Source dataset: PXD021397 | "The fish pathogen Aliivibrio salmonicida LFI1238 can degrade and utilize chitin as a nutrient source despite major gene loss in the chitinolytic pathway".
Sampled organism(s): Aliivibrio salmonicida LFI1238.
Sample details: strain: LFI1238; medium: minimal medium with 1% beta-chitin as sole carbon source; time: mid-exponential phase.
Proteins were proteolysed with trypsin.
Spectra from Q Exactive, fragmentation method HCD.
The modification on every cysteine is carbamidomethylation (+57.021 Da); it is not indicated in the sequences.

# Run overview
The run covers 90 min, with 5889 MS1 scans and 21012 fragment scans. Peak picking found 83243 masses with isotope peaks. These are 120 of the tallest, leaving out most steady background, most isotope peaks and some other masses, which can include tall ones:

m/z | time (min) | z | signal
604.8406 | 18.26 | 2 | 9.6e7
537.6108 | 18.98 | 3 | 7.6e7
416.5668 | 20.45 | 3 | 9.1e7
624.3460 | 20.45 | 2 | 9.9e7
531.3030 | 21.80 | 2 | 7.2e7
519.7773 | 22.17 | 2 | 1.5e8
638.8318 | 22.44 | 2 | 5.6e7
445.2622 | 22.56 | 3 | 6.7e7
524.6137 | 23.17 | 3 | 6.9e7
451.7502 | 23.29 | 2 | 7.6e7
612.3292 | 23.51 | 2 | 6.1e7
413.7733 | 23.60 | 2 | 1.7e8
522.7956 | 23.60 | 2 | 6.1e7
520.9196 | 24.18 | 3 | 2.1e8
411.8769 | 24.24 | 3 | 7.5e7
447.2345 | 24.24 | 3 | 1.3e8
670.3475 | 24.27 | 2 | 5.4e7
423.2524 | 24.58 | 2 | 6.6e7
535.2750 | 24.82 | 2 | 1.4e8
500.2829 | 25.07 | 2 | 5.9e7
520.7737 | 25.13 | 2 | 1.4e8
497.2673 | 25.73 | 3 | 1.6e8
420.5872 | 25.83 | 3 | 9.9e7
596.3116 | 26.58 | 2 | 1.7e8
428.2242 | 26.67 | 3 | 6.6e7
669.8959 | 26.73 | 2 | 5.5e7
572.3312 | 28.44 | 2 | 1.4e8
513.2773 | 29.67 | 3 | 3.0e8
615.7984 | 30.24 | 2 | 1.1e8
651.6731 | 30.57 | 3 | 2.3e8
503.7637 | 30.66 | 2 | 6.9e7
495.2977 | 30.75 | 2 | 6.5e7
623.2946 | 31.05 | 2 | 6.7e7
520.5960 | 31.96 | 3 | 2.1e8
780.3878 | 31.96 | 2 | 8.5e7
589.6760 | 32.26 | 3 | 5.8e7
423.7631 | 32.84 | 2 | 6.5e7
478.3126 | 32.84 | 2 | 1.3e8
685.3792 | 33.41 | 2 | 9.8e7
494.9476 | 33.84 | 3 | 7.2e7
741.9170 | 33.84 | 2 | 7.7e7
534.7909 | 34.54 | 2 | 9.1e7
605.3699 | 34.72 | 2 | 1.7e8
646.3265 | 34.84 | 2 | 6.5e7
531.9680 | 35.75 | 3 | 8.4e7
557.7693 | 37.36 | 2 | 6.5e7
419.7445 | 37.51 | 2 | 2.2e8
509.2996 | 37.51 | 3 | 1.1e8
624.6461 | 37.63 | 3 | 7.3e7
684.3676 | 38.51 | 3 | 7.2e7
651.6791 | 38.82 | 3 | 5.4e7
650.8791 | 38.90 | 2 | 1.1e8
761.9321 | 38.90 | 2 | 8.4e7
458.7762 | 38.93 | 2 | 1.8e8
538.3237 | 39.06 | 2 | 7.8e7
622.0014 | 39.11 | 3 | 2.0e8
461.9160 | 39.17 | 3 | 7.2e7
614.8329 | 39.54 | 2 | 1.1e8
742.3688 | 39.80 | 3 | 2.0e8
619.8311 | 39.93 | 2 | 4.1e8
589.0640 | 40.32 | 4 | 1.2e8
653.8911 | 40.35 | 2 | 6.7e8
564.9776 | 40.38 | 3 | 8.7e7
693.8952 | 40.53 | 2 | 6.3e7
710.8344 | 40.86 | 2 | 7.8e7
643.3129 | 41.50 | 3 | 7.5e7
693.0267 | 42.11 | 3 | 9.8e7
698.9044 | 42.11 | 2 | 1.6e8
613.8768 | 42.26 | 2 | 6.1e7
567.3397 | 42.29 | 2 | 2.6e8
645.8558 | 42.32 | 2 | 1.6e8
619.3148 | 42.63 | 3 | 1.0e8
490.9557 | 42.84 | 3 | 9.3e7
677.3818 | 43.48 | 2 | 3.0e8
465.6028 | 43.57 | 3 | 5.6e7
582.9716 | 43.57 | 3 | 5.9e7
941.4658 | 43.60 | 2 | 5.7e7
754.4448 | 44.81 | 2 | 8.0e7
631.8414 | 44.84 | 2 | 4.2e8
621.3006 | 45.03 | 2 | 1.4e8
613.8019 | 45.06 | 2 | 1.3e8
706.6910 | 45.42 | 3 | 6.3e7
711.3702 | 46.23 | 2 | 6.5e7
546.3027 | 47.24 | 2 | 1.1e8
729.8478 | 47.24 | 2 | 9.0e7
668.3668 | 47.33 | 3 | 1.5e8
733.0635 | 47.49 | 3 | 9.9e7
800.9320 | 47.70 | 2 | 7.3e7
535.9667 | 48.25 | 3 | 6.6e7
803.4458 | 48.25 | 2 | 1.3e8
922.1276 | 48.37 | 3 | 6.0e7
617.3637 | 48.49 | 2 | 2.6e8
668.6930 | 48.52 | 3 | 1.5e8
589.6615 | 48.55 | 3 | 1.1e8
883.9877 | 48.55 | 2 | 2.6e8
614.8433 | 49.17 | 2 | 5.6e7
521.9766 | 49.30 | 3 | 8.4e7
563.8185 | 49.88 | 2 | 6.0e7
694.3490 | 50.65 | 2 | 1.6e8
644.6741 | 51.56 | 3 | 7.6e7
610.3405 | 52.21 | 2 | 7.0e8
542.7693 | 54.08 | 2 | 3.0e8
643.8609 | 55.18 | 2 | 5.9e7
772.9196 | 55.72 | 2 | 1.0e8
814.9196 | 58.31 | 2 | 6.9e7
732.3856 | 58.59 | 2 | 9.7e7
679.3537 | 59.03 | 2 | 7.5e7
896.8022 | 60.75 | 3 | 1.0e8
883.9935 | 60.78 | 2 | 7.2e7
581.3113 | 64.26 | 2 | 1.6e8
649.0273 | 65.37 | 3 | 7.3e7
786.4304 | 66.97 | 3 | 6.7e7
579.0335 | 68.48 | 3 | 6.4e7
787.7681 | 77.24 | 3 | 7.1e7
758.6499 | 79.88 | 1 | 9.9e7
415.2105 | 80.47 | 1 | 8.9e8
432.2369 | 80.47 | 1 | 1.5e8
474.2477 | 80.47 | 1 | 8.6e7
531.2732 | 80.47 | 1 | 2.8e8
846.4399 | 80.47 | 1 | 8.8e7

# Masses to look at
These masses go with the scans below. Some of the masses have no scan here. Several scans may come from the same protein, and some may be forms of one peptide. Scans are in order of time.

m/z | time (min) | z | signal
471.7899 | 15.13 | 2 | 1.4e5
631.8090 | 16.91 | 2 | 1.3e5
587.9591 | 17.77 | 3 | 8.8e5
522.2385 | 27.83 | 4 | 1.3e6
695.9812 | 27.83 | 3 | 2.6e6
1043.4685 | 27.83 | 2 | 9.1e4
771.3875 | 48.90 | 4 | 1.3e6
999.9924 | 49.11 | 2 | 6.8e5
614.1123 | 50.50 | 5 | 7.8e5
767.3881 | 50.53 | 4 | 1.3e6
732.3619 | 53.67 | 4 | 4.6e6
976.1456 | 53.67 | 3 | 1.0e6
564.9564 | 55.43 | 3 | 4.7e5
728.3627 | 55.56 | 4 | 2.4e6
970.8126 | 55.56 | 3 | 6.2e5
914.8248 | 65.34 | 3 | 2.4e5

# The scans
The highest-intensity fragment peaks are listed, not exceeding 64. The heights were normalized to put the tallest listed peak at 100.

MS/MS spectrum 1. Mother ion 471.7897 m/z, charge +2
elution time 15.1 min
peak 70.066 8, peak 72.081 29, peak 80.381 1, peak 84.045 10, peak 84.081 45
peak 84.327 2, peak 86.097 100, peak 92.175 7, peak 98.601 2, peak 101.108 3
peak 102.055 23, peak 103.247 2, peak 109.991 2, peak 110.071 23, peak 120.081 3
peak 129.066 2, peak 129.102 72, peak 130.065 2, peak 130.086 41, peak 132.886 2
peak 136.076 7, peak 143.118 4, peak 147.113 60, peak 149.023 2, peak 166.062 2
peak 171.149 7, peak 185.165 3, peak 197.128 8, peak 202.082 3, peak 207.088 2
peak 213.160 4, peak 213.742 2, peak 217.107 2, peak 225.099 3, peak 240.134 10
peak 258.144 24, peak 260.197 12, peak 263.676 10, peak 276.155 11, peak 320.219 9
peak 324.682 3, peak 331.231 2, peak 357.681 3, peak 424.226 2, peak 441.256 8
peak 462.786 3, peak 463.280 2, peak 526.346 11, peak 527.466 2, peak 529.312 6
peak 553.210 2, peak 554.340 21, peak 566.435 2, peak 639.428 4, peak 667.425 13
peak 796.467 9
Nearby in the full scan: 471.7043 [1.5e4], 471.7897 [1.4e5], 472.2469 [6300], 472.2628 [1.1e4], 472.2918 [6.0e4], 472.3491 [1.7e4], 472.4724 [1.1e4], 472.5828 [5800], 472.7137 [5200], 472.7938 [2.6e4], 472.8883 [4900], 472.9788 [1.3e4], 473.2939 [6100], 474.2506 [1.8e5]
Identified fragments:
m/z 84.045: immonium E-H2O
m/z 84.081: immonium K-NH3
m/z 86.097: immonium L/I
m/z 101.108: immonium K
m/z 102.055: immonium E
m/z 129.102: y1-H2O
m/z 130.086: y1-NH3
m/z 147.113: y1
m/z 258.144: y2-H2O
m/z 276.155: y2
m/z 424.226: b4-NH3
m/z 441.256: b4
m/z 462.786: precursor-H2O^2
m/z 463.280: precursor-NH3^2
m/z 526.346: a5
m/z 554.340: b5
m/z 639.428: a6
m/z 667.425: b6
m/z 796.467: b7
Shortlist:
#1 LRGNLLEK	98%

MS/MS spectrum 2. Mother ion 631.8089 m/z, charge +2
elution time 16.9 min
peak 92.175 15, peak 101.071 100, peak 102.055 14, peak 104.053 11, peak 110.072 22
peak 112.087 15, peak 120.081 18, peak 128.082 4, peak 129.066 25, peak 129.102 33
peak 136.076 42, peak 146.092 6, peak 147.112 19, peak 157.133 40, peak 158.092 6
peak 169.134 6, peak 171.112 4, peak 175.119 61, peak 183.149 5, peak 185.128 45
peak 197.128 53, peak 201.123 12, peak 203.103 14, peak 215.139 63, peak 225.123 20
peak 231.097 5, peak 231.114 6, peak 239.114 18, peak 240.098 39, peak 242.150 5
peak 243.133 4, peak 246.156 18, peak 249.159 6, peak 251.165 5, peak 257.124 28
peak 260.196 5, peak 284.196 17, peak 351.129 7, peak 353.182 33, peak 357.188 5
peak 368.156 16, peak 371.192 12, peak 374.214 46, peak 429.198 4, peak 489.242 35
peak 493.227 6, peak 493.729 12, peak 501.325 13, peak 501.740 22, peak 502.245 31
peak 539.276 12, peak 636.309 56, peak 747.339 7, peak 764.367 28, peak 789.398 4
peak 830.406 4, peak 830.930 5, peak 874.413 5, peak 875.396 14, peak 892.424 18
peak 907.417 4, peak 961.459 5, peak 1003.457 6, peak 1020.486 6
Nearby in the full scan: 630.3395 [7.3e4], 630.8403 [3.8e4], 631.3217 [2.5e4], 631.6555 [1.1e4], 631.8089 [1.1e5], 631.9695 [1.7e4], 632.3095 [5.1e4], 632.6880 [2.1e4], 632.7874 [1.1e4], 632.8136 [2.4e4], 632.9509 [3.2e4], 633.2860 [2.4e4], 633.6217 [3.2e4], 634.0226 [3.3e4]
Identified fragments:
m/z 101.071: immonium Q
m/z 102.055: a1
m/z 112.087: immonium R-NH3
m/z 120.081: immonium F
m/z 158.092: y1-NH3
m/z 175.119: y1
m/z 215.139: a2
m/z 225.123: b2-H2O
m/z 242.150: IQ internal
m/z 243.133: b2
m/z 246.156: y2
m/z 257.124: QQ internal
m/z 353.182: b3-H2O
m/z 357.188: y3-NH3
m/z 371.192: b3
m/z 374.214: y3
m/z 489.242: y4
m/z 501.740: y8-H2O^2
m/z 636.309: y5
m/z 747.339: y6-NH3
m/z 764.367: y6
m/z 874.413: y7-H2O
m/z 875.396: y7-NH3
m/z 892.424: y7
m/z 1003.457: y8-NH3
m/z 1020.486: y8
Shortlist:
#1 EIQQQFDQAR	99%

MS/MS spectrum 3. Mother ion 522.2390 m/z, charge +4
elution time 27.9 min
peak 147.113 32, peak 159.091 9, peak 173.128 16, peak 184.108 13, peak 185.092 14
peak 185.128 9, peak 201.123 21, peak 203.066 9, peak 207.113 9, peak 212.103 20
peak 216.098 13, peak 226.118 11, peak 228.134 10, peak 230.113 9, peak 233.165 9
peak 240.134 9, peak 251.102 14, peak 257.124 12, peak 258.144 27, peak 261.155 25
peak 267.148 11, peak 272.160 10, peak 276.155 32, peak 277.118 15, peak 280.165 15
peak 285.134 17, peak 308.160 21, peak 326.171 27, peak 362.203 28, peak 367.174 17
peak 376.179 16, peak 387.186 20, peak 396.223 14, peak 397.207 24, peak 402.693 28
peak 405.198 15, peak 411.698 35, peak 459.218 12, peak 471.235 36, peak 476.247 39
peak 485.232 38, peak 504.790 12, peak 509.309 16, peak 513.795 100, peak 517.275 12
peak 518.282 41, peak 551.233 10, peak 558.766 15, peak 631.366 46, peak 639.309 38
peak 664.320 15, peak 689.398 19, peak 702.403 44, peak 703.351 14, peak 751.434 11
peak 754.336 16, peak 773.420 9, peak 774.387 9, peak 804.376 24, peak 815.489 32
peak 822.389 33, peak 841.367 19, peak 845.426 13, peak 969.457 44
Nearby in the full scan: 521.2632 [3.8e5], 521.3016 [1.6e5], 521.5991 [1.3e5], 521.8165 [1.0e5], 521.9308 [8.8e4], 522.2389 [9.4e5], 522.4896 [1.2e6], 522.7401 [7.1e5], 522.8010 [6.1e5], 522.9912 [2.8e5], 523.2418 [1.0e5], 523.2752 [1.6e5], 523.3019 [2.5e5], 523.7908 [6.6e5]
Identified fragments:
m/z 147.113: y1
m/z 230.113: y4-NH3^2
m/z 261.155: y2
m/z 272.160: LSA internal
m/z 285.134: b2
m/z 362.203: y3
m/z 367.174: b6-H2O^2
m/z 376.179: b6^2
m/z 402.693: b7-H2O^2
m/z 411.698: b7^2
m/z 459.218: y4-NH3
m/z 476.247: y4
m/z 485.232: b8^2
m/z 551.233: b4
m/z 558.766: b9^2
m/z 639.309: y5
m/z 664.320: b5
m/z 754.336: y6
m/z 804.376: b7-H2O
m/z 822.389: b7
m/z 841.367: y7
m/z 969.457: b8
Shortlist:
#1 FHEHLSAFFESDYNTNK	99%
Another precursor seems to contribute: QTLALLEEK, 2+, precursor 522.80. Ions: y2 276.155, y3 405.198, y4 518.282, y5 631.366, y6 702.403, y7 815.489

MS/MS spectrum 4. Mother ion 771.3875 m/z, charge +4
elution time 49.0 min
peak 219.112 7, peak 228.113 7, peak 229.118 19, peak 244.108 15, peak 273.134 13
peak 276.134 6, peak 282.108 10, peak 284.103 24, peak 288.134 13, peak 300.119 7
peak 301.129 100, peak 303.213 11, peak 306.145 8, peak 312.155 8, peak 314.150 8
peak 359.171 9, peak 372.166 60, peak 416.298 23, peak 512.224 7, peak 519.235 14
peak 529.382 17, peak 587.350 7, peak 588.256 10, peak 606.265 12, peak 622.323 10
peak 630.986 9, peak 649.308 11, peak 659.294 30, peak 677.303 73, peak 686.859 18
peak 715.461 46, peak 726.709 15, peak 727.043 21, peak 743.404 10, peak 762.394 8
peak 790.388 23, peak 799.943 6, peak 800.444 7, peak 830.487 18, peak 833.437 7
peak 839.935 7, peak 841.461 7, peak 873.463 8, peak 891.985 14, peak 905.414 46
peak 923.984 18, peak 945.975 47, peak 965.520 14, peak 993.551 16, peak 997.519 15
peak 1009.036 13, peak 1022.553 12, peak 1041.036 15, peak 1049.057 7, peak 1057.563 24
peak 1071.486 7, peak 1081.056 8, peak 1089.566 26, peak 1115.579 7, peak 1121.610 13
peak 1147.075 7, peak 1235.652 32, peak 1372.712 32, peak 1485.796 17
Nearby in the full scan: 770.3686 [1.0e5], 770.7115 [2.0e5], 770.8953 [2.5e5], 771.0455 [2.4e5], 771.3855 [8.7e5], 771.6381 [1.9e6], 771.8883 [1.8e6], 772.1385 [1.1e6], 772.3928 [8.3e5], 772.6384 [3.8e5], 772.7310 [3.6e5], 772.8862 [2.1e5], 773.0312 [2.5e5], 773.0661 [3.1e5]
Identified fragments:
m/z 219.112: AF internal
m/z 229.118: ID internal
m/z 273.134: a2
m/z 282.108: DPS-H2O internal
m/z 288.134: AFS-H2O internal
m/z 300.119: DPS internal
m/z 301.129: b2
m/z 303.213: y2
m/z 306.145: AFS internal
m/z 372.166: b3
m/z 416.298: y3
m/z 519.235: b4
m/z 529.382: y4
m/z 588.256: b5-H2O
m/z 606.265: b5
m/z 649.308: a6
m/z 659.294: b6-H2O
m/z 677.303: b6
m/z 686.859: y10^2
m/z 715.461: y5
m/z 726.709: y17^3
m/z 727.043: y17^3+i
m/z 743.404: y11^2
m/z 762.394: a7
m/z 790.388: b7
m/z 799.943: y12^2
m/z 800.444: y12^2+i
m/z 830.487: y6
m/z 841.461: y13-CH4SO^2
m/z 873.463: y13^2
m/z 891.985: y14-CH4SO^2
m/z 905.414: b8
m/z 923.984: y14^2
m/z 965.520: y15-CH4SO^2
m/z 993.551: y7
m/z 997.519: y15^2
m/z 1009.036: y16-CH4SO^2
m/z 1041.036: y16^2
m/z 1057.563: y17-CH4SO^2
m/z 1071.486: b10-H2O
m/z 1081.056: y17-NH3^2
m/z 1089.566: y17^2
m/z 1121.610: y8
m/z 1147.075: y18^2
m/z 1235.652: y9
m/z 1372.712: y10
m/z 1485.796: y11
Shortlist:
#1 YHAFSAIDPSFTM(+15.99)ILHNQYDWIIKR	99%

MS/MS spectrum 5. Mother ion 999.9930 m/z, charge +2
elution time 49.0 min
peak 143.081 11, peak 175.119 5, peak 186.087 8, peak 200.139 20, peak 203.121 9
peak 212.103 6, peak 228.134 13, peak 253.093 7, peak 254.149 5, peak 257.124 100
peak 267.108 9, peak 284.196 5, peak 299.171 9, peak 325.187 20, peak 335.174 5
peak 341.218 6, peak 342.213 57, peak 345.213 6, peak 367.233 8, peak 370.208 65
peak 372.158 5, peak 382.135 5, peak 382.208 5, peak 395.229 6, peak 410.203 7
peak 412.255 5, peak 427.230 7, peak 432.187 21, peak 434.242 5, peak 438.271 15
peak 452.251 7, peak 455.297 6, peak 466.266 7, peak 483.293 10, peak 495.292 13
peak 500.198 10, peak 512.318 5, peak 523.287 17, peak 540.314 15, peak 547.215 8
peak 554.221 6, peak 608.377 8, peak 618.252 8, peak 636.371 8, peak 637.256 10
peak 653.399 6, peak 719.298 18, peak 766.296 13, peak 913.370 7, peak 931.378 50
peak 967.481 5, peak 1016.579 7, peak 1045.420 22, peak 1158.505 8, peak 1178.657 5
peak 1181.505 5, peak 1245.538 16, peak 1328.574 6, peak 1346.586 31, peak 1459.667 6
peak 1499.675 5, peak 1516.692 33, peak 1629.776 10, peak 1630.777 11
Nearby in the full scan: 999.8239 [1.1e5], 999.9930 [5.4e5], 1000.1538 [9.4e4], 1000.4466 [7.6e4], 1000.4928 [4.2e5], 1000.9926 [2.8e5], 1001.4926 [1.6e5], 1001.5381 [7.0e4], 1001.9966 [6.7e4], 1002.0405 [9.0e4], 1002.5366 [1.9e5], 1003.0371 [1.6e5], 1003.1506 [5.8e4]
Identified fragments:
m/z 143.081: b2
m/z 186.087: AN internal
m/z 200.139: NI-CO internal
m/z 212.103: NP internal
m/z 228.134: NI internal
m/z 253.093: DH internal
m/z 257.124: b3
m/z 267.108: HE internal
m/z 284.196: IIG internal
m/z 299.171: ANI internal
m/z 325.187: LNP internal
m/z 341.218: NII internal
m/z 342.213: a4
m/z 370.208: b4
m/z 382.135: DHE internal
m/z 412.255: ANII internal
m/z 432.187: y3
m/z 455.297: a5
m/z 466.266: b5-NH3
m/z 483.293: b5
m/z 500.198: PDTAD internal
m/z 512.318: a6
m/z 523.287: b6-NH3
m/z 540.314: b6
m/z 547.215: y4
m/z 618.252: y5
m/z 636.371: b7-NH3
m/z 637.256: PDTADH internal
m/z 653.399: b7
m/z 719.298: y6
m/z 913.370: y8-H2O
m/z 931.378: y8
m/z 1045.420: y9
m/z 1158.505: y10
m/z 1245.538: y11
m/z 1328.574: y12-H2O
m/z 1346.586: y12
m/z 1459.667: y13
m/z 1499.675: y14-NH3
m/z 1516.692: y14
m/z 1629.776: y15
m/z 1630.777: y15+i
Shortlist:
#1 AANIIGITSLNPDTADHEF	99%

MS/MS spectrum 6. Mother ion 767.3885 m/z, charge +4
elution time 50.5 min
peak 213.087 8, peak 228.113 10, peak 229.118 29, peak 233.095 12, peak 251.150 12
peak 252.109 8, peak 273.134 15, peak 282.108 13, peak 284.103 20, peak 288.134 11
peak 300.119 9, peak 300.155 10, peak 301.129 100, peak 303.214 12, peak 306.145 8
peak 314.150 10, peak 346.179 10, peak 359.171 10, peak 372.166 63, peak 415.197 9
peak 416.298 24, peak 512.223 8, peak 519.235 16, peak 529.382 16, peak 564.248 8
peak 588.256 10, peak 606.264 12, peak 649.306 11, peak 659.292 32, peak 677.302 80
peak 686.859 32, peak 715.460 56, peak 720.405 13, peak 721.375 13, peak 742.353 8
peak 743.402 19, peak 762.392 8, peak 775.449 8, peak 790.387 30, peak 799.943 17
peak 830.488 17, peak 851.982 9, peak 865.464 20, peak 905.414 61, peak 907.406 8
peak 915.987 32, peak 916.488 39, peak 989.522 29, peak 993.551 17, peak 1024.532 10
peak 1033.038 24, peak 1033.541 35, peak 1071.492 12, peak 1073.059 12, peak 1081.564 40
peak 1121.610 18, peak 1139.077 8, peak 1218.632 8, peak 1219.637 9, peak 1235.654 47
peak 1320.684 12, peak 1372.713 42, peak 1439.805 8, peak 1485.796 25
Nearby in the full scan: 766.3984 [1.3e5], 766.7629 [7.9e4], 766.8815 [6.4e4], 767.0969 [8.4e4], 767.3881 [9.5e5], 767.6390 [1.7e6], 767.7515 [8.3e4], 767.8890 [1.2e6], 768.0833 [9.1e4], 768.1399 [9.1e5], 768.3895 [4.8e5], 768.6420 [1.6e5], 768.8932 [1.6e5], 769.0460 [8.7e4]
Compared with scan 4, the neutral mass is about 16.00 Da lighter. The peaks in common include that scan's y7, y8, y9, y10, y10^2, y11, y11^2 and y12^2. Shifted by that mass, divided by the ion's charge: scan 4's y13^2 to 865.464, y14^2 to 915.987, y15^2 to 989.522, y16^2 to 1033.038, y17^2 to 1081.564.
Identified fragments:
m/z 213.087: DP internal
m/z 229.118: ID internal
m/z 233.095: TM internal
m/z 251.150: LH internal
m/z 252.109: HN internal
m/z 273.134: a2
m/z 282.108: DPS-H2O internal
m/z 288.134: AFS-H2O internal
m/z 300.119: DPS internal
m/z 300.155: AID internal
m/z 301.129: b2
m/z 303.214: y2
m/z 306.145: AFS internal
m/z 346.179: TMI internal
m/z 372.166: b3
m/z 415.197: DWI internal
m/z 416.298: y3
m/z 519.235: b4
m/z 529.382: y4
m/z 564.248: PSFTM internal
m/z 588.256: b5-H2O
m/z 606.264: b5
m/z 649.306: a6
m/z 659.292: b6-H2O
m/z 677.302: b6
m/z 686.859: y10^2
m/z 715.460: y5
m/z 721.375: y17^3
m/z 743.402: y11^2
m/z 762.392: a7
m/z 790.387: b7
m/z 799.943: y12^2
m/z 830.488: y6
m/z 865.464: y13^2
m/z 905.414: b8
m/z 915.987: y14^2
m/z 916.488: y14^2+i
m/z 989.522: y15^2
m/z 993.551: y7
m/z 1024.532: y16-NH3^2
m/z 1033.038: y16^2
m/z 1033.541: y16^2+i
m/z 1071.492: b10-H2O
m/z 1073.059: y17-NH3^2
m/z 1081.564: y17^2
m/z 1121.610: y8
m/z 1139.077: y18^2
m/z 1218.632: y9-NH3
m/z 1219.637: y9-NH3+i
m/z 1235.654: y9
m/z 1372.713: y10
m/z 1485.796: y11
Shortlist:
#1 YHAFSAIDPSFTMILHNQYDWIIKR	99%

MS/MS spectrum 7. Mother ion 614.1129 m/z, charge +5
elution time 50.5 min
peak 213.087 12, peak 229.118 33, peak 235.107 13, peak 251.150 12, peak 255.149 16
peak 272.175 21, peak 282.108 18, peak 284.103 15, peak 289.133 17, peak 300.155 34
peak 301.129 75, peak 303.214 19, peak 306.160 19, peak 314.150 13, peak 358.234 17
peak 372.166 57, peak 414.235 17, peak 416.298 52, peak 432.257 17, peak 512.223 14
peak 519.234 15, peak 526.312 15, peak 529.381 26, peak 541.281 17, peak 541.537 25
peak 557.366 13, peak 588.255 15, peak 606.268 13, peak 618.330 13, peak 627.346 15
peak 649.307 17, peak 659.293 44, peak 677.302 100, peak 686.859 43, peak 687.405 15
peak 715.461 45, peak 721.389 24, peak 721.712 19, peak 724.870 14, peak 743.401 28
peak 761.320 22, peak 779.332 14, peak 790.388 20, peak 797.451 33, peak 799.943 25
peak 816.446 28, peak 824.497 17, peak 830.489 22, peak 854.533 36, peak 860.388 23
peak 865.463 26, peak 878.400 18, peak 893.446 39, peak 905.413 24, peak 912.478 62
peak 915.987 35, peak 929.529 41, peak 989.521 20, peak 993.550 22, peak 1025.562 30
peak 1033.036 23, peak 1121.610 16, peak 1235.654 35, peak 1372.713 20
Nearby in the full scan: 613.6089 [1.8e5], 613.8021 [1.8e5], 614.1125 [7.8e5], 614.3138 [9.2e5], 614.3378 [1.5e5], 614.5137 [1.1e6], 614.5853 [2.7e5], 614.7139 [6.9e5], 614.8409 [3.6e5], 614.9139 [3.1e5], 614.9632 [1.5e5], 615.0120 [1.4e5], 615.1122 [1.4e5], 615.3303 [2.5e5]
Same neutral mass as scan 6, in a different charge state and at about the same time. Shared peaks include scan 6's y10, y10^2, y11^2, y12^2, y13^2, y14^2, y15^2 and y16^2.
Identified fragments:
m/z 213.087: DP internal
m/z 229.118: ID internal
m/z 235.107: FS internal
m/z 251.150: LH internal
m/z 300.155: AID internal
m/z 301.129: b2
m/z 303.214: y2
m/z 358.234: y5^2
m/z 372.166: b3
m/z 416.298: y3
m/z 519.234: b4
m/z 529.381: y4
m/z 588.255: b5-H2O
m/z 606.268: b5
m/z 618.330: y9^2
m/z 649.307: b17^3
m/z 659.293: b6-H2O
m/z 677.302: b6
m/z 686.859: y10^2
m/z 715.461: y5
m/z 743.401: y11^2
m/z 790.388: b7
m/z 799.943: y12^2
m/z 830.489: y6
m/z 865.463: y13^2
m/z 905.413: b8
m/z 915.987: y14^2
m/z 989.521: y15^2
m/z 993.550: y7
m/z 1033.036: y16^2
m/z 1121.610: y8
m/z 1235.654: y9
m/z 1372.713: y10
Shortlist:
#1 YHAFSAIDPSFTMILHNQYDWIIKR	99%

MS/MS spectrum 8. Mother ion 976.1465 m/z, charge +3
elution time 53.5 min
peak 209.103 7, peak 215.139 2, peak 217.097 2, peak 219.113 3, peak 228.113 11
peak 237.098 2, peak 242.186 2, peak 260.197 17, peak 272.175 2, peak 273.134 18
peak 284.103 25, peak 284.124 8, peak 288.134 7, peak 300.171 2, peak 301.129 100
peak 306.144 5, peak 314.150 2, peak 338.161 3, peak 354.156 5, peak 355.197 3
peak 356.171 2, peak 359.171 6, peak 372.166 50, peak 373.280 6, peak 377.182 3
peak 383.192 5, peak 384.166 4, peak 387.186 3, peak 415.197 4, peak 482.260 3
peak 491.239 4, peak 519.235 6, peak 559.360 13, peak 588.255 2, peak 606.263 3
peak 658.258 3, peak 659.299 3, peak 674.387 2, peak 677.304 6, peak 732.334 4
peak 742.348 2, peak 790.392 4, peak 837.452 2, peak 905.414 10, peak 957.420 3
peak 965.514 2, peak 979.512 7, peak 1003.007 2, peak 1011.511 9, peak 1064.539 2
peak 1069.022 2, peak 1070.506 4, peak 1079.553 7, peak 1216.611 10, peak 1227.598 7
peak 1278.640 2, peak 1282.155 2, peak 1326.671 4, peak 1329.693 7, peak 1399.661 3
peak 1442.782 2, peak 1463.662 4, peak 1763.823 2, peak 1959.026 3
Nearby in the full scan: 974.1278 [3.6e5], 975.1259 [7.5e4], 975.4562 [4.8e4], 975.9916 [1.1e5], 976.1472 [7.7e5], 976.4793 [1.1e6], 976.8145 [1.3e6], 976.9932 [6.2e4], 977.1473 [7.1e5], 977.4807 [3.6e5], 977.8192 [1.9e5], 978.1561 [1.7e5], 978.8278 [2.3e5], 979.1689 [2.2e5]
Relative to scan 4, this peptide measures about 156.10 Da lighter. The peaks in common include scan 4's b2, b3, b4, b5, b6, b7 and b8. Shifted by that mass: that scan's y3 to 260.197 (y2 here), y4 to 373.280 (y3 here), y5 to 559.360 (y4 here), y6 to 674.387 (y5 here), y7 to 837.452 (y6 here).
Identified fragments:
m/z 209.103: HA internal
m/z 219.113: AF internal
m/z 242.186: y2-H2O
m/z 260.197: y2
m/z 272.175: WI-CO internal
m/z 273.134: a2
m/z 288.134: AFS-H2O internal
m/z 300.171: WI internal
m/z 301.129: b2
m/z 306.144: AFS internal
m/z 354.156: b3-H2O
m/z 356.171: HAF internal
m/z 372.166: b3
m/z 373.280: y3
m/z 377.182: AFSA internal
m/z 387.186: SAID internal
m/z 415.197: DWI internal
m/z 491.239: a4
m/z 519.235: b4
m/z 559.360: y4
m/z 588.255: b5-H2O
m/z 606.263: b5
m/z 659.299: b6-H2O
m/z 674.387: y5
m/z 677.304: b6
m/z 790.392: b7
m/z 837.452: y6
m/z 905.414: b8
m/z 965.514: y7
m/z 979.512: y16-CH4SO^2
m/z 1003.007: y16-NH3^2
m/z 1011.511: y16^2
m/z 1069.022: y17^2
m/z 1079.553: y8
m/z 1216.611: y9
m/z 1329.693: y10
m/z 1442.782: y11
Shortlist:
#1 YHAFSAIDPSFTM(+15.99)ILHNQYDWIIK	99%

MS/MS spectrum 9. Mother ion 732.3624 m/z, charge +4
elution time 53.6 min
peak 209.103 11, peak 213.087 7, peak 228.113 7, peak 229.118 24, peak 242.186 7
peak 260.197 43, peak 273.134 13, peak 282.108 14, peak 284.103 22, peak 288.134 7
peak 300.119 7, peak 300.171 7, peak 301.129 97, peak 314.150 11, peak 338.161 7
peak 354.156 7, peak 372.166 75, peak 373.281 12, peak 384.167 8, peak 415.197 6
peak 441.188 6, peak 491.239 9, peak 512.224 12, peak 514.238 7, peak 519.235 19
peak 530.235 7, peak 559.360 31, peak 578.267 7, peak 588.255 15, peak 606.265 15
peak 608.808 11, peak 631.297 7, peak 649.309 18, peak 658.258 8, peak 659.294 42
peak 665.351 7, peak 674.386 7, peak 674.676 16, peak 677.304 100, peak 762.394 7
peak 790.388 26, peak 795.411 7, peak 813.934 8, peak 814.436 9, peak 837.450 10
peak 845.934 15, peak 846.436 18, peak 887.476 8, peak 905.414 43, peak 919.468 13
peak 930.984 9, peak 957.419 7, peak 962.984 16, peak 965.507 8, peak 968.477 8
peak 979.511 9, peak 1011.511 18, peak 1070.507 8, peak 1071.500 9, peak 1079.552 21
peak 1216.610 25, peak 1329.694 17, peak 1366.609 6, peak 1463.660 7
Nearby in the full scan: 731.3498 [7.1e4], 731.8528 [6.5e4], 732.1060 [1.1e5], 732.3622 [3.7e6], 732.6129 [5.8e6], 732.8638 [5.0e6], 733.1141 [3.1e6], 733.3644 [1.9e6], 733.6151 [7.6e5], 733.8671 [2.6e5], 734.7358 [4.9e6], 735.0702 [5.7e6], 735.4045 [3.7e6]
The same neutral mass as scan 8, at another charge and at about the same time. Recurring here: scan 8's y4, y5, y6, y7, y8, y9, y10 and y16^2.
Identified fragments:
m/z 209.103: HA internal
m/z 213.087: DP internal
m/z 229.118: ID internal
m/z 242.186: y2-H2O
m/z 260.197: y2
m/z 273.134: a2
m/z 282.108: DPS-H2O internal
m/z 300.119: DPS internal
m/z 300.171: WI internal
m/z 301.129: b2
m/z 354.156: b3-H2O
m/z 372.166: b3
m/z 373.281: y3
m/z 415.197: DWI internal
m/z 491.239: a4
m/z 519.235: b4
m/z 559.360: y4
m/z 588.255: b5-H2O
m/z 606.265: b5
m/z 608.808: y9^2
m/z 649.309: a6
m/z 659.294: b6-H2O
m/z 665.351: y10^2
m/z 674.386: y5
m/z 674.676: y16^3
m/z 677.304: b6
m/z 762.394: a7
m/z 790.388: b7
m/z 795.411: y12^2
m/z 813.934: y13-CH4SO^2
m/z 814.436: y13-CH4SO^2+i
m/z 837.450: y6
m/z 845.934: y13^2
m/z 846.436: y13^2+i
m/z 905.414: b8
m/z 919.468: y14^2
m/z 930.984: y15-CH4SO^2
m/z 962.984: y15^2
m/z 965.507: y7
m/z 979.511: y16-CH4SO^2
m/z 1011.511: y16^2
m/z 1079.552: y8
m/z 1216.610: y9
m/z 1329.694: y10
Shortlist:
#1 YHAFSAIDPSFTM(+15.99)ILHNQYDWIIK	99%

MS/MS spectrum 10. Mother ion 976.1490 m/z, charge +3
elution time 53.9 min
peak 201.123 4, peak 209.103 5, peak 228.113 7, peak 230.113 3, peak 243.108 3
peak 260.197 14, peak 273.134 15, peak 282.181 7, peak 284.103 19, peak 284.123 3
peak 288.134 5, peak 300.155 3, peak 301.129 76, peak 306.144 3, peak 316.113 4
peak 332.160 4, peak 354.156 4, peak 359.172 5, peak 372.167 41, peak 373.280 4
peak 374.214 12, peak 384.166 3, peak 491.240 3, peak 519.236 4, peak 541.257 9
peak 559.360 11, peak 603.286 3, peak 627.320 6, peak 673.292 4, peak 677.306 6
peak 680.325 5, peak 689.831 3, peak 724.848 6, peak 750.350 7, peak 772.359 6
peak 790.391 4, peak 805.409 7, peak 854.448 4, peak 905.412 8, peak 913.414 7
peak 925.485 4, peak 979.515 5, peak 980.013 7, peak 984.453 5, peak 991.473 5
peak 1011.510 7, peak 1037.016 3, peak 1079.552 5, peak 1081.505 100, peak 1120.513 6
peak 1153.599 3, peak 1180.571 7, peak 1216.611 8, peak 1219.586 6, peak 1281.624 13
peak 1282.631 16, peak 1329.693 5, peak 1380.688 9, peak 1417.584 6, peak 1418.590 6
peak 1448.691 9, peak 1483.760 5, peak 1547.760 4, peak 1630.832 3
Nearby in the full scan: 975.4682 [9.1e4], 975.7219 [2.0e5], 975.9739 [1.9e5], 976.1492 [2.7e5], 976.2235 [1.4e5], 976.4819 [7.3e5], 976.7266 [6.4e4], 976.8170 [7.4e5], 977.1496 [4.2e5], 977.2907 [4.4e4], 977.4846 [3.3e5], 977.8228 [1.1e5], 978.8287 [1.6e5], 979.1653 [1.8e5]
The same neutral mass as scan 9, at another charge and at about the same time. Recurring here: scan 9's b8, y2, y3, y4, y8, y9, y10 and y16^2.
Identified fragments:
m/z 260.197: y2
m/z 273.134: a2
m/z 288.134: AFS-H2O internal
m/z 300.155: AID internal
m/z 301.129: b2
m/z 306.144: AFS internal
m/z 332.160: PSF internal
m/z 354.156: b3-H2O
m/z 372.167: b3
m/z 373.280: y3
m/z 491.240: a4
m/z 519.236: b4
m/z 559.360: y4
m/z 677.306: b6
m/z 790.391: b7
m/z 905.412: b8
m/z 979.515: y16-CH4SO^2
m/z 980.013: y16-CH4SO^2+i
m/z 984.453: b9-H2O
m/z 1011.510: y16^2
m/z 1079.552: y8
m/z 1216.611: y9
m/z 1329.693: y10
Shortlist:
#1 YHAFSAIDPSFTM(+15.99)ILHNQYDWIIK	99%

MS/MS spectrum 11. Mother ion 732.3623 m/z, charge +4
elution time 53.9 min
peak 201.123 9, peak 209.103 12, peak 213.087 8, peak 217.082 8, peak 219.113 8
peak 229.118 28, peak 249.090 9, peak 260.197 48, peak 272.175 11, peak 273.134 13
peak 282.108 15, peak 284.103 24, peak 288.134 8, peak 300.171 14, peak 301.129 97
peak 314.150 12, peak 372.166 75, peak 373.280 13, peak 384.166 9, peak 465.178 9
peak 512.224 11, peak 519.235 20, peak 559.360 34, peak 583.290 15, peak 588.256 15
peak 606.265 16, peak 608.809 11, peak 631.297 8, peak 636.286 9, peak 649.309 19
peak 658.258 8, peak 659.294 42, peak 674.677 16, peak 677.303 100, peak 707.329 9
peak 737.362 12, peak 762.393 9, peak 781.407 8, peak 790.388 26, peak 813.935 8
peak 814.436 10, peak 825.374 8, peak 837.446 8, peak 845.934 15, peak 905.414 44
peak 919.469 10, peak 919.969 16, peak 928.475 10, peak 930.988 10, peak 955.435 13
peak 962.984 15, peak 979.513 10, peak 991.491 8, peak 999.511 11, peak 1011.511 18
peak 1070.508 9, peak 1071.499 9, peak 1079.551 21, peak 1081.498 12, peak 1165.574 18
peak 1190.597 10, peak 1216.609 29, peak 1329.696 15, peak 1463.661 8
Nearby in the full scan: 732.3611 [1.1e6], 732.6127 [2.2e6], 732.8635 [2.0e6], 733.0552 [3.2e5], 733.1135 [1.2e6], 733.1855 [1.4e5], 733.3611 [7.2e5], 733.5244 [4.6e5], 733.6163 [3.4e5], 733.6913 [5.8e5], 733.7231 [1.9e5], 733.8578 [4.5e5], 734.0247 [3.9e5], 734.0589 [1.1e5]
The same precursor as scan 9 and at about the same time. Recurring here: that scan's y9, y9^2, y10, y13^2, y14^2, y15^2, y16^2 and y16^3.
Identified fragments:
m/z 201.123: ID-CO internal
m/z 209.103: HA internal
m/z 213.087: DP internal
m/z 219.113: AF internal
m/z 229.118: ID internal
m/z 249.090: TM(+15.99) internal
m/z 260.197: y2
m/z 272.175: WI-CO internal
m/z 273.134: a2
m/z 300.171: WI internal
m/z 301.129: b2
m/z 372.166: b3
m/z 373.280: y3
m/z 465.178: YDW internal
m/z 519.235: b4
m/z 559.360: y4
m/z 588.256: b5-H2O
m/z 606.265: b5
m/z 608.809: y9^2
m/z 649.309: a6
m/z 659.294: b6-H2O
m/z 674.677: y16^3
m/z 677.303: b6
m/z 762.393: a7
m/z 790.388: b7
m/z 813.935: y13-CH4SO^2
m/z 814.436: y13-CH4SO^2+i
m/z 837.446: y6
m/z 845.934: y13^2
m/z 905.414: b8
m/z 919.469: y14^2
m/z 919.969: y14^2+i
m/z 930.988: y15-CH4SO^2
m/z 962.984: y15^2
m/z 979.513: y16-CH4SO^2
m/z 1011.511: y16^2
m/z 1079.551: y8
m/z 1216.609: y9
m/z 1329.696: y10
Shortlist:
#1 YHAFSAIDPSFTM(+15.99)ILHNQYDWIIK	99%

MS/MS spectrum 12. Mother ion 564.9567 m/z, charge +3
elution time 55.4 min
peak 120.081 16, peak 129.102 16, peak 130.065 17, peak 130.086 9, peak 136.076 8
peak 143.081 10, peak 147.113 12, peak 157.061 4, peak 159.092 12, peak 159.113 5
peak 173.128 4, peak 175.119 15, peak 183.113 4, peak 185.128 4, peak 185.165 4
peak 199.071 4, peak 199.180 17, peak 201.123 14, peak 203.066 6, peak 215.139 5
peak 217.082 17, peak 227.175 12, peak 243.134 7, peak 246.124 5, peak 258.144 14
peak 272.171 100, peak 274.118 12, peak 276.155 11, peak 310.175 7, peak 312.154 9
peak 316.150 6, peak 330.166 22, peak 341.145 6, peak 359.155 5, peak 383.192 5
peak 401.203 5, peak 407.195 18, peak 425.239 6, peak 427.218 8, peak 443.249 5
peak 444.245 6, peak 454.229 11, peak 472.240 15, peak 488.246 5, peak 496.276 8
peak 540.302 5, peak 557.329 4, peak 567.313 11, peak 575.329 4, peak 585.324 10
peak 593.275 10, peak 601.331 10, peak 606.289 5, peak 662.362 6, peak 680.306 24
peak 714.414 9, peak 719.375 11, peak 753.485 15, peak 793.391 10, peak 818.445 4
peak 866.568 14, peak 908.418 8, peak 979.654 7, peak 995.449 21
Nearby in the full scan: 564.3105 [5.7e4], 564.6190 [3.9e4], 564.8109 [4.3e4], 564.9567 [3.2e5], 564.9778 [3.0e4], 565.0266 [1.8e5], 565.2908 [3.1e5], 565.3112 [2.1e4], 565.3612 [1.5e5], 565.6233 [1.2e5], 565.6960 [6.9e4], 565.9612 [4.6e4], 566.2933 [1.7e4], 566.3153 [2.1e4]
Identified fragments:
m/z 129.102: y1-H2O
m/z 130.086: y1-NH3
m/z 143.081: b2
m/z 147.113: y1
m/z 159.092: immonium W
m/z 258.144: y2-H2O
m/z 276.155: y2
m/z 312.154: SEL-H2O internal
m/z 316.150: ISD internal
m/z 330.166: SEL internal
m/z 341.145: b4-H2O
m/z 359.155: b4
m/z 401.203: ASEL internal
m/z 407.195: y3
m/z 443.249: SELL internal
m/z 444.245: a5
m/z 454.229: b5-H2O
m/z 472.240: b5
m/z 557.329: a6
m/z 567.313: b6-H2O
m/z 585.324: b6
m/z 593.275: y4
m/z 680.306: y5
m/z 793.391: y6
m/z 908.418: y7
m/z 995.449: y8
Shortlist:
#1 AASELLISDLSWMEK	99%
Another precursor seems to contribute: KVIILEGILLLTDPR, 3+, precursor 565.03. Ions: y1 175.119, y2 272.171, y4 488.246, y5 601.331, y6 714.414, b7 753.485, b8 866.568, b9 979.654

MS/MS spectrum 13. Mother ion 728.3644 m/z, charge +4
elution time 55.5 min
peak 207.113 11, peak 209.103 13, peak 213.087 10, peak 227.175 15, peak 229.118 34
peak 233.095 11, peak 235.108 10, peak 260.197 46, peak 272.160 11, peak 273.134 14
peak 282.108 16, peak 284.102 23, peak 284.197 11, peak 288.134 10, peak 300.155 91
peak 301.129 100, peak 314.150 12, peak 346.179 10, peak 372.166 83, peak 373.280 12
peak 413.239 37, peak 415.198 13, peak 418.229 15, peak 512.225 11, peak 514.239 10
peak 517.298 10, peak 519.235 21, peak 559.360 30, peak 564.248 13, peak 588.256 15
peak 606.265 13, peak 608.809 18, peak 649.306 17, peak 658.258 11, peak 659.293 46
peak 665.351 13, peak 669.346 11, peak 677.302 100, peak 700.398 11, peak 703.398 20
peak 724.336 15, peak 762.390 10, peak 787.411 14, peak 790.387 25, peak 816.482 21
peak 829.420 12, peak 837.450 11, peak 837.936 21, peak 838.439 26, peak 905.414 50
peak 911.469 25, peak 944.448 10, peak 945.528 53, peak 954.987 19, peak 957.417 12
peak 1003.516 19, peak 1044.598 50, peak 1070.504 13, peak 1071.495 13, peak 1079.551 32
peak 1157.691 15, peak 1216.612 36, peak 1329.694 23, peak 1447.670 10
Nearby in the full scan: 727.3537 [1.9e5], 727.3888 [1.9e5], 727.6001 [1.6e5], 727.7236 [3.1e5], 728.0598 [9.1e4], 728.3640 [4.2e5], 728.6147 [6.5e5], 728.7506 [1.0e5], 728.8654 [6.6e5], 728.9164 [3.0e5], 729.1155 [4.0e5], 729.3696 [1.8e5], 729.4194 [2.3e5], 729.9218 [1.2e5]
Relative to scan 8, this peptide measures about 15.99 Da lighter. The peaks in common include that scan's b8, y2, y3, y4, y6, y8, y9 and y10. Moved by the same mass, divided by the ion's charge: that scan's y16^2 to 1003.516.
Identified fragments:
m/z 207.113: FS-CO internal
m/z 209.103: HA internal
m/z 213.087: DP internal
m/z 227.175: IL internal
m/z 229.118: ID internal
m/z 233.095: TM internal
m/z 235.108: FS internal
m/z 260.197: y2
m/z 272.160: SAI internal
m/z 273.134: a2
m/z 300.155: AID internal
m/z 301.129: b2
m/z 346.179: TMI internal
m/z 372.166: b3
m/z 373.280: y3
m/z 415.198: DWI internal
m/z 519.235: b4
m/z 559.360: y4
m/z 564.248: PSFTM internal
m/z 588.256: b5-H2O
m/z 606.265: b5
m/z 608.809: y9^2
m/z 649.306: a6
m/z 659.293: b6-H2O
m/z 665.351: y10^2
m/z 669.346: y16^3
m/z 677.302: b6
m/z 762.390: a7
m/z 787.411: y12^2
m/z 790.387: b7
m/z 829.420: y13-NH3^2
m/z 837.450: y6
m/z 837.936: y13^2
m/z 838.439: y13^2+i
m/z 905.414: b8
m/z 911.469: y14^2
m/z 954.987: y15^2
m/z 1003.516: y16^2
m/z 1071.495: b10-H2O
m/z 1079.551: y8
m/z 1216.612: y9
m/z 1329.694: y10
Shortlist:
#1 YHAFSAIDPSFTMILHNQYDWIIK	99%

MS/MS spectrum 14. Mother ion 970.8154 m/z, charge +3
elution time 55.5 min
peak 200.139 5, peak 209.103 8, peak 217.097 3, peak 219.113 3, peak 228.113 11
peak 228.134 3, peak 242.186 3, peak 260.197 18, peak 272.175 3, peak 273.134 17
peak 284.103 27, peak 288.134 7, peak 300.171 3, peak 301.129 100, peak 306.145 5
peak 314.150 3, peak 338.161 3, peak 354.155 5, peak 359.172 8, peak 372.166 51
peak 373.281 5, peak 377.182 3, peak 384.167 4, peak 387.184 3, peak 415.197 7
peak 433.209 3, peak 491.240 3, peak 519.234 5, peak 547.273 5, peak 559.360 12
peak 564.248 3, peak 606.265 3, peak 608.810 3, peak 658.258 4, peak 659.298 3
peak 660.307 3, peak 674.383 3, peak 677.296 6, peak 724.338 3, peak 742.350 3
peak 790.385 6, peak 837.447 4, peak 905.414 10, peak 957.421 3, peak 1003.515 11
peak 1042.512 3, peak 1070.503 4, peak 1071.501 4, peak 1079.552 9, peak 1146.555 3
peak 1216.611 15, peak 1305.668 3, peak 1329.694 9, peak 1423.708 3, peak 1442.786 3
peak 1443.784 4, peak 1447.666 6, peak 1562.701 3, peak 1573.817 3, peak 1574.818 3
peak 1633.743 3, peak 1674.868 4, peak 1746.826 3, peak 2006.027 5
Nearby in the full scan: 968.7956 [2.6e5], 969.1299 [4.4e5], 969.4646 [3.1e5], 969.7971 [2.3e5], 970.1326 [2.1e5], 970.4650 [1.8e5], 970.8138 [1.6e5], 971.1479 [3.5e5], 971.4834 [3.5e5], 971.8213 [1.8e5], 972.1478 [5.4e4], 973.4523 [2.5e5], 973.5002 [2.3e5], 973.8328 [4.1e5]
Same neutral mass as scan 13, at another charge and at about the same time. Shared peaks include scan 13's y3, y4, y6, y8, y9, y9^2, y10 and y16^2.
Identified fragments:
m/z 209.103: HA internal
m/z 219.113: AF internal
m/z 242.186: y2-H2O
m/z 260.197: y2
m/z 272.175: WI-CO internal
m/z 273.134: a2
m/z 288.134: AFS-H2O internal
m/z 300.171: WI internal
m/z 301.129: b2
m/z 306.145: AFS internal
m/z 354.155: b3-H2O
m/z 372.166: b3
m/z 373.281: y3
m/z 377.182: AFSA internal
m/z 387.184: SAID internal
m/z 415.197: DWI internal
m/z 433.209: PSFT internal
m/z 491.240: a4
m/z 519.234: b4
m/z 559.360: y4
m/z 564.248: PSFTM internal
m/z 606.265: b5
m/z 608.810: y9^2
m/z 659.298: b6-H2O
m/z 660.307: b12-H2O^2
m/z 674.383: y5
m/z 790.385: b7
m/z 837.447: y6
m/z 905.414: b8
m/z 1003.515: y16^2
m/z 1079.552: y8
m/z 1216.611: y9
m/z 1329.694: y10
m/z 1442.786: y11
m/z 1443.784: y11+i
m/z 1573.817: y12
m/z 1574.818: y12+i
m/z 1674.868: y13
m/z 2006.027: y16
Shortlist:
#1 YHAFSAIDPSFTMILHNQYDWIIK	99%

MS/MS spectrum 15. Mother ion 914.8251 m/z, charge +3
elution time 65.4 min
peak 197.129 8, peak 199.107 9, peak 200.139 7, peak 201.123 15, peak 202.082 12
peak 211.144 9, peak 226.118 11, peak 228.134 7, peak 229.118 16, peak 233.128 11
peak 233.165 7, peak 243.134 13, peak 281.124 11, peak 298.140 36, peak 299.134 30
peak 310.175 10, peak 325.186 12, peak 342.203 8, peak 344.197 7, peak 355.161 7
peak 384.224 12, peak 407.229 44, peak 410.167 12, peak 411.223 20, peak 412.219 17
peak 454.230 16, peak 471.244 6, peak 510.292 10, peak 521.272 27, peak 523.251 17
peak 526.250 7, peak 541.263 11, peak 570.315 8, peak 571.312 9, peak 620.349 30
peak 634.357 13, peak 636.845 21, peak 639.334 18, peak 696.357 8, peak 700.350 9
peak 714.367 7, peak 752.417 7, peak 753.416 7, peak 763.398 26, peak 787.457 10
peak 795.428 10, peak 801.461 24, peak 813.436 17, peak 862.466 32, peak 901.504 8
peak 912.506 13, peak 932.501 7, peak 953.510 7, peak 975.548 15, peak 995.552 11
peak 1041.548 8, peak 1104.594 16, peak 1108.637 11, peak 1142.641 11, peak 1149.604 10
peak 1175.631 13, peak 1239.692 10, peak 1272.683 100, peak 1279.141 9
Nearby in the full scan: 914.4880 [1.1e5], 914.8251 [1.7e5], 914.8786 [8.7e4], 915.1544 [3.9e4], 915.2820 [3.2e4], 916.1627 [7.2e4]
Identified fragments: none
Shortlist: unknown

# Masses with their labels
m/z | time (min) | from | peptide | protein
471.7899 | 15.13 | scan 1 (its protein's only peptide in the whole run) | LRGNLLEK | ruvA (rests on one peptide)
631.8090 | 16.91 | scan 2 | EIQQQFDQAR | Iron-regulated protein (B6EN60)
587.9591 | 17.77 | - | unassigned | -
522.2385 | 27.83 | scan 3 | FHEHLSAFFESDYNTNK | Exported protein, putative phage protein (B6EGM7)
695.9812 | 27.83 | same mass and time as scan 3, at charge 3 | FHEHLSAFFESDYNTNK | Exported protein, putative phage protein (B6EGM7)
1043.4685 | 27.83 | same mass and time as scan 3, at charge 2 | FHEHLSAFFESDYNTNK | Exported protein, putative phage protein (B6EGM7)
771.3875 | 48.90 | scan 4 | YHAFSAIDPSFTM(+15.99)ILHNQYDWIIKR | Exported protein, putative phage protein (B6EGM7)
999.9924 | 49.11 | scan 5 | AANIIGITSLNPDTADHEF | Iron-regulated protein (B6EN60)
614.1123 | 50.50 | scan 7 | YHAFSAIDPSFTMILHNQYDWIIKR | Exported protein, putative phage protein (B6EGM7)
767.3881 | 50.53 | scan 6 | YHAFSAIDPSFTMILHNQYDWIIKR | Exported protein, putative phage protein (B6EGM7)
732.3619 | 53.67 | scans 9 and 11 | YHAFSAIDPSFTM(+15.99)ILHNQYDWIIK | Exported protein, putative phage protein (B6EGM7)
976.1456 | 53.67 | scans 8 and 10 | YHAFSAIDPSFTM(+15.99)ILHNQYDWIIK | Exported protein, putative phage protein (B6EGM7)
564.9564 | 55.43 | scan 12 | AASELLISDLSWMEK | Iron-regulated protein (B6EN60)
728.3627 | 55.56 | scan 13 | YHAFSAIDPSFTMILHNQYDWIIK | Exported protein, putative phage protein (B6EGM7)
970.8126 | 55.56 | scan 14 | YHAFSAIDPSFTMILHNQYDWIIK | Exported protein, putative phage protein (B6EGM7)
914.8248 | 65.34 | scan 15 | unassigned | -

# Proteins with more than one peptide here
- Scans 2, 5 and 12: 3 peptides of Iron-regulated protein (VSAL_I1786, B6EN60). These scans cover residues 219-233, 341-350 and 399-417 of its 417 residues.
- Scans 3, 4, 6, 7, 8, 9, 10, 11, 13 and 14: 3 peptides of Exported protein, putative phage protein (VSAL_I1922, B6EGM7). These scans cover residues 579-620 of its 741 residues.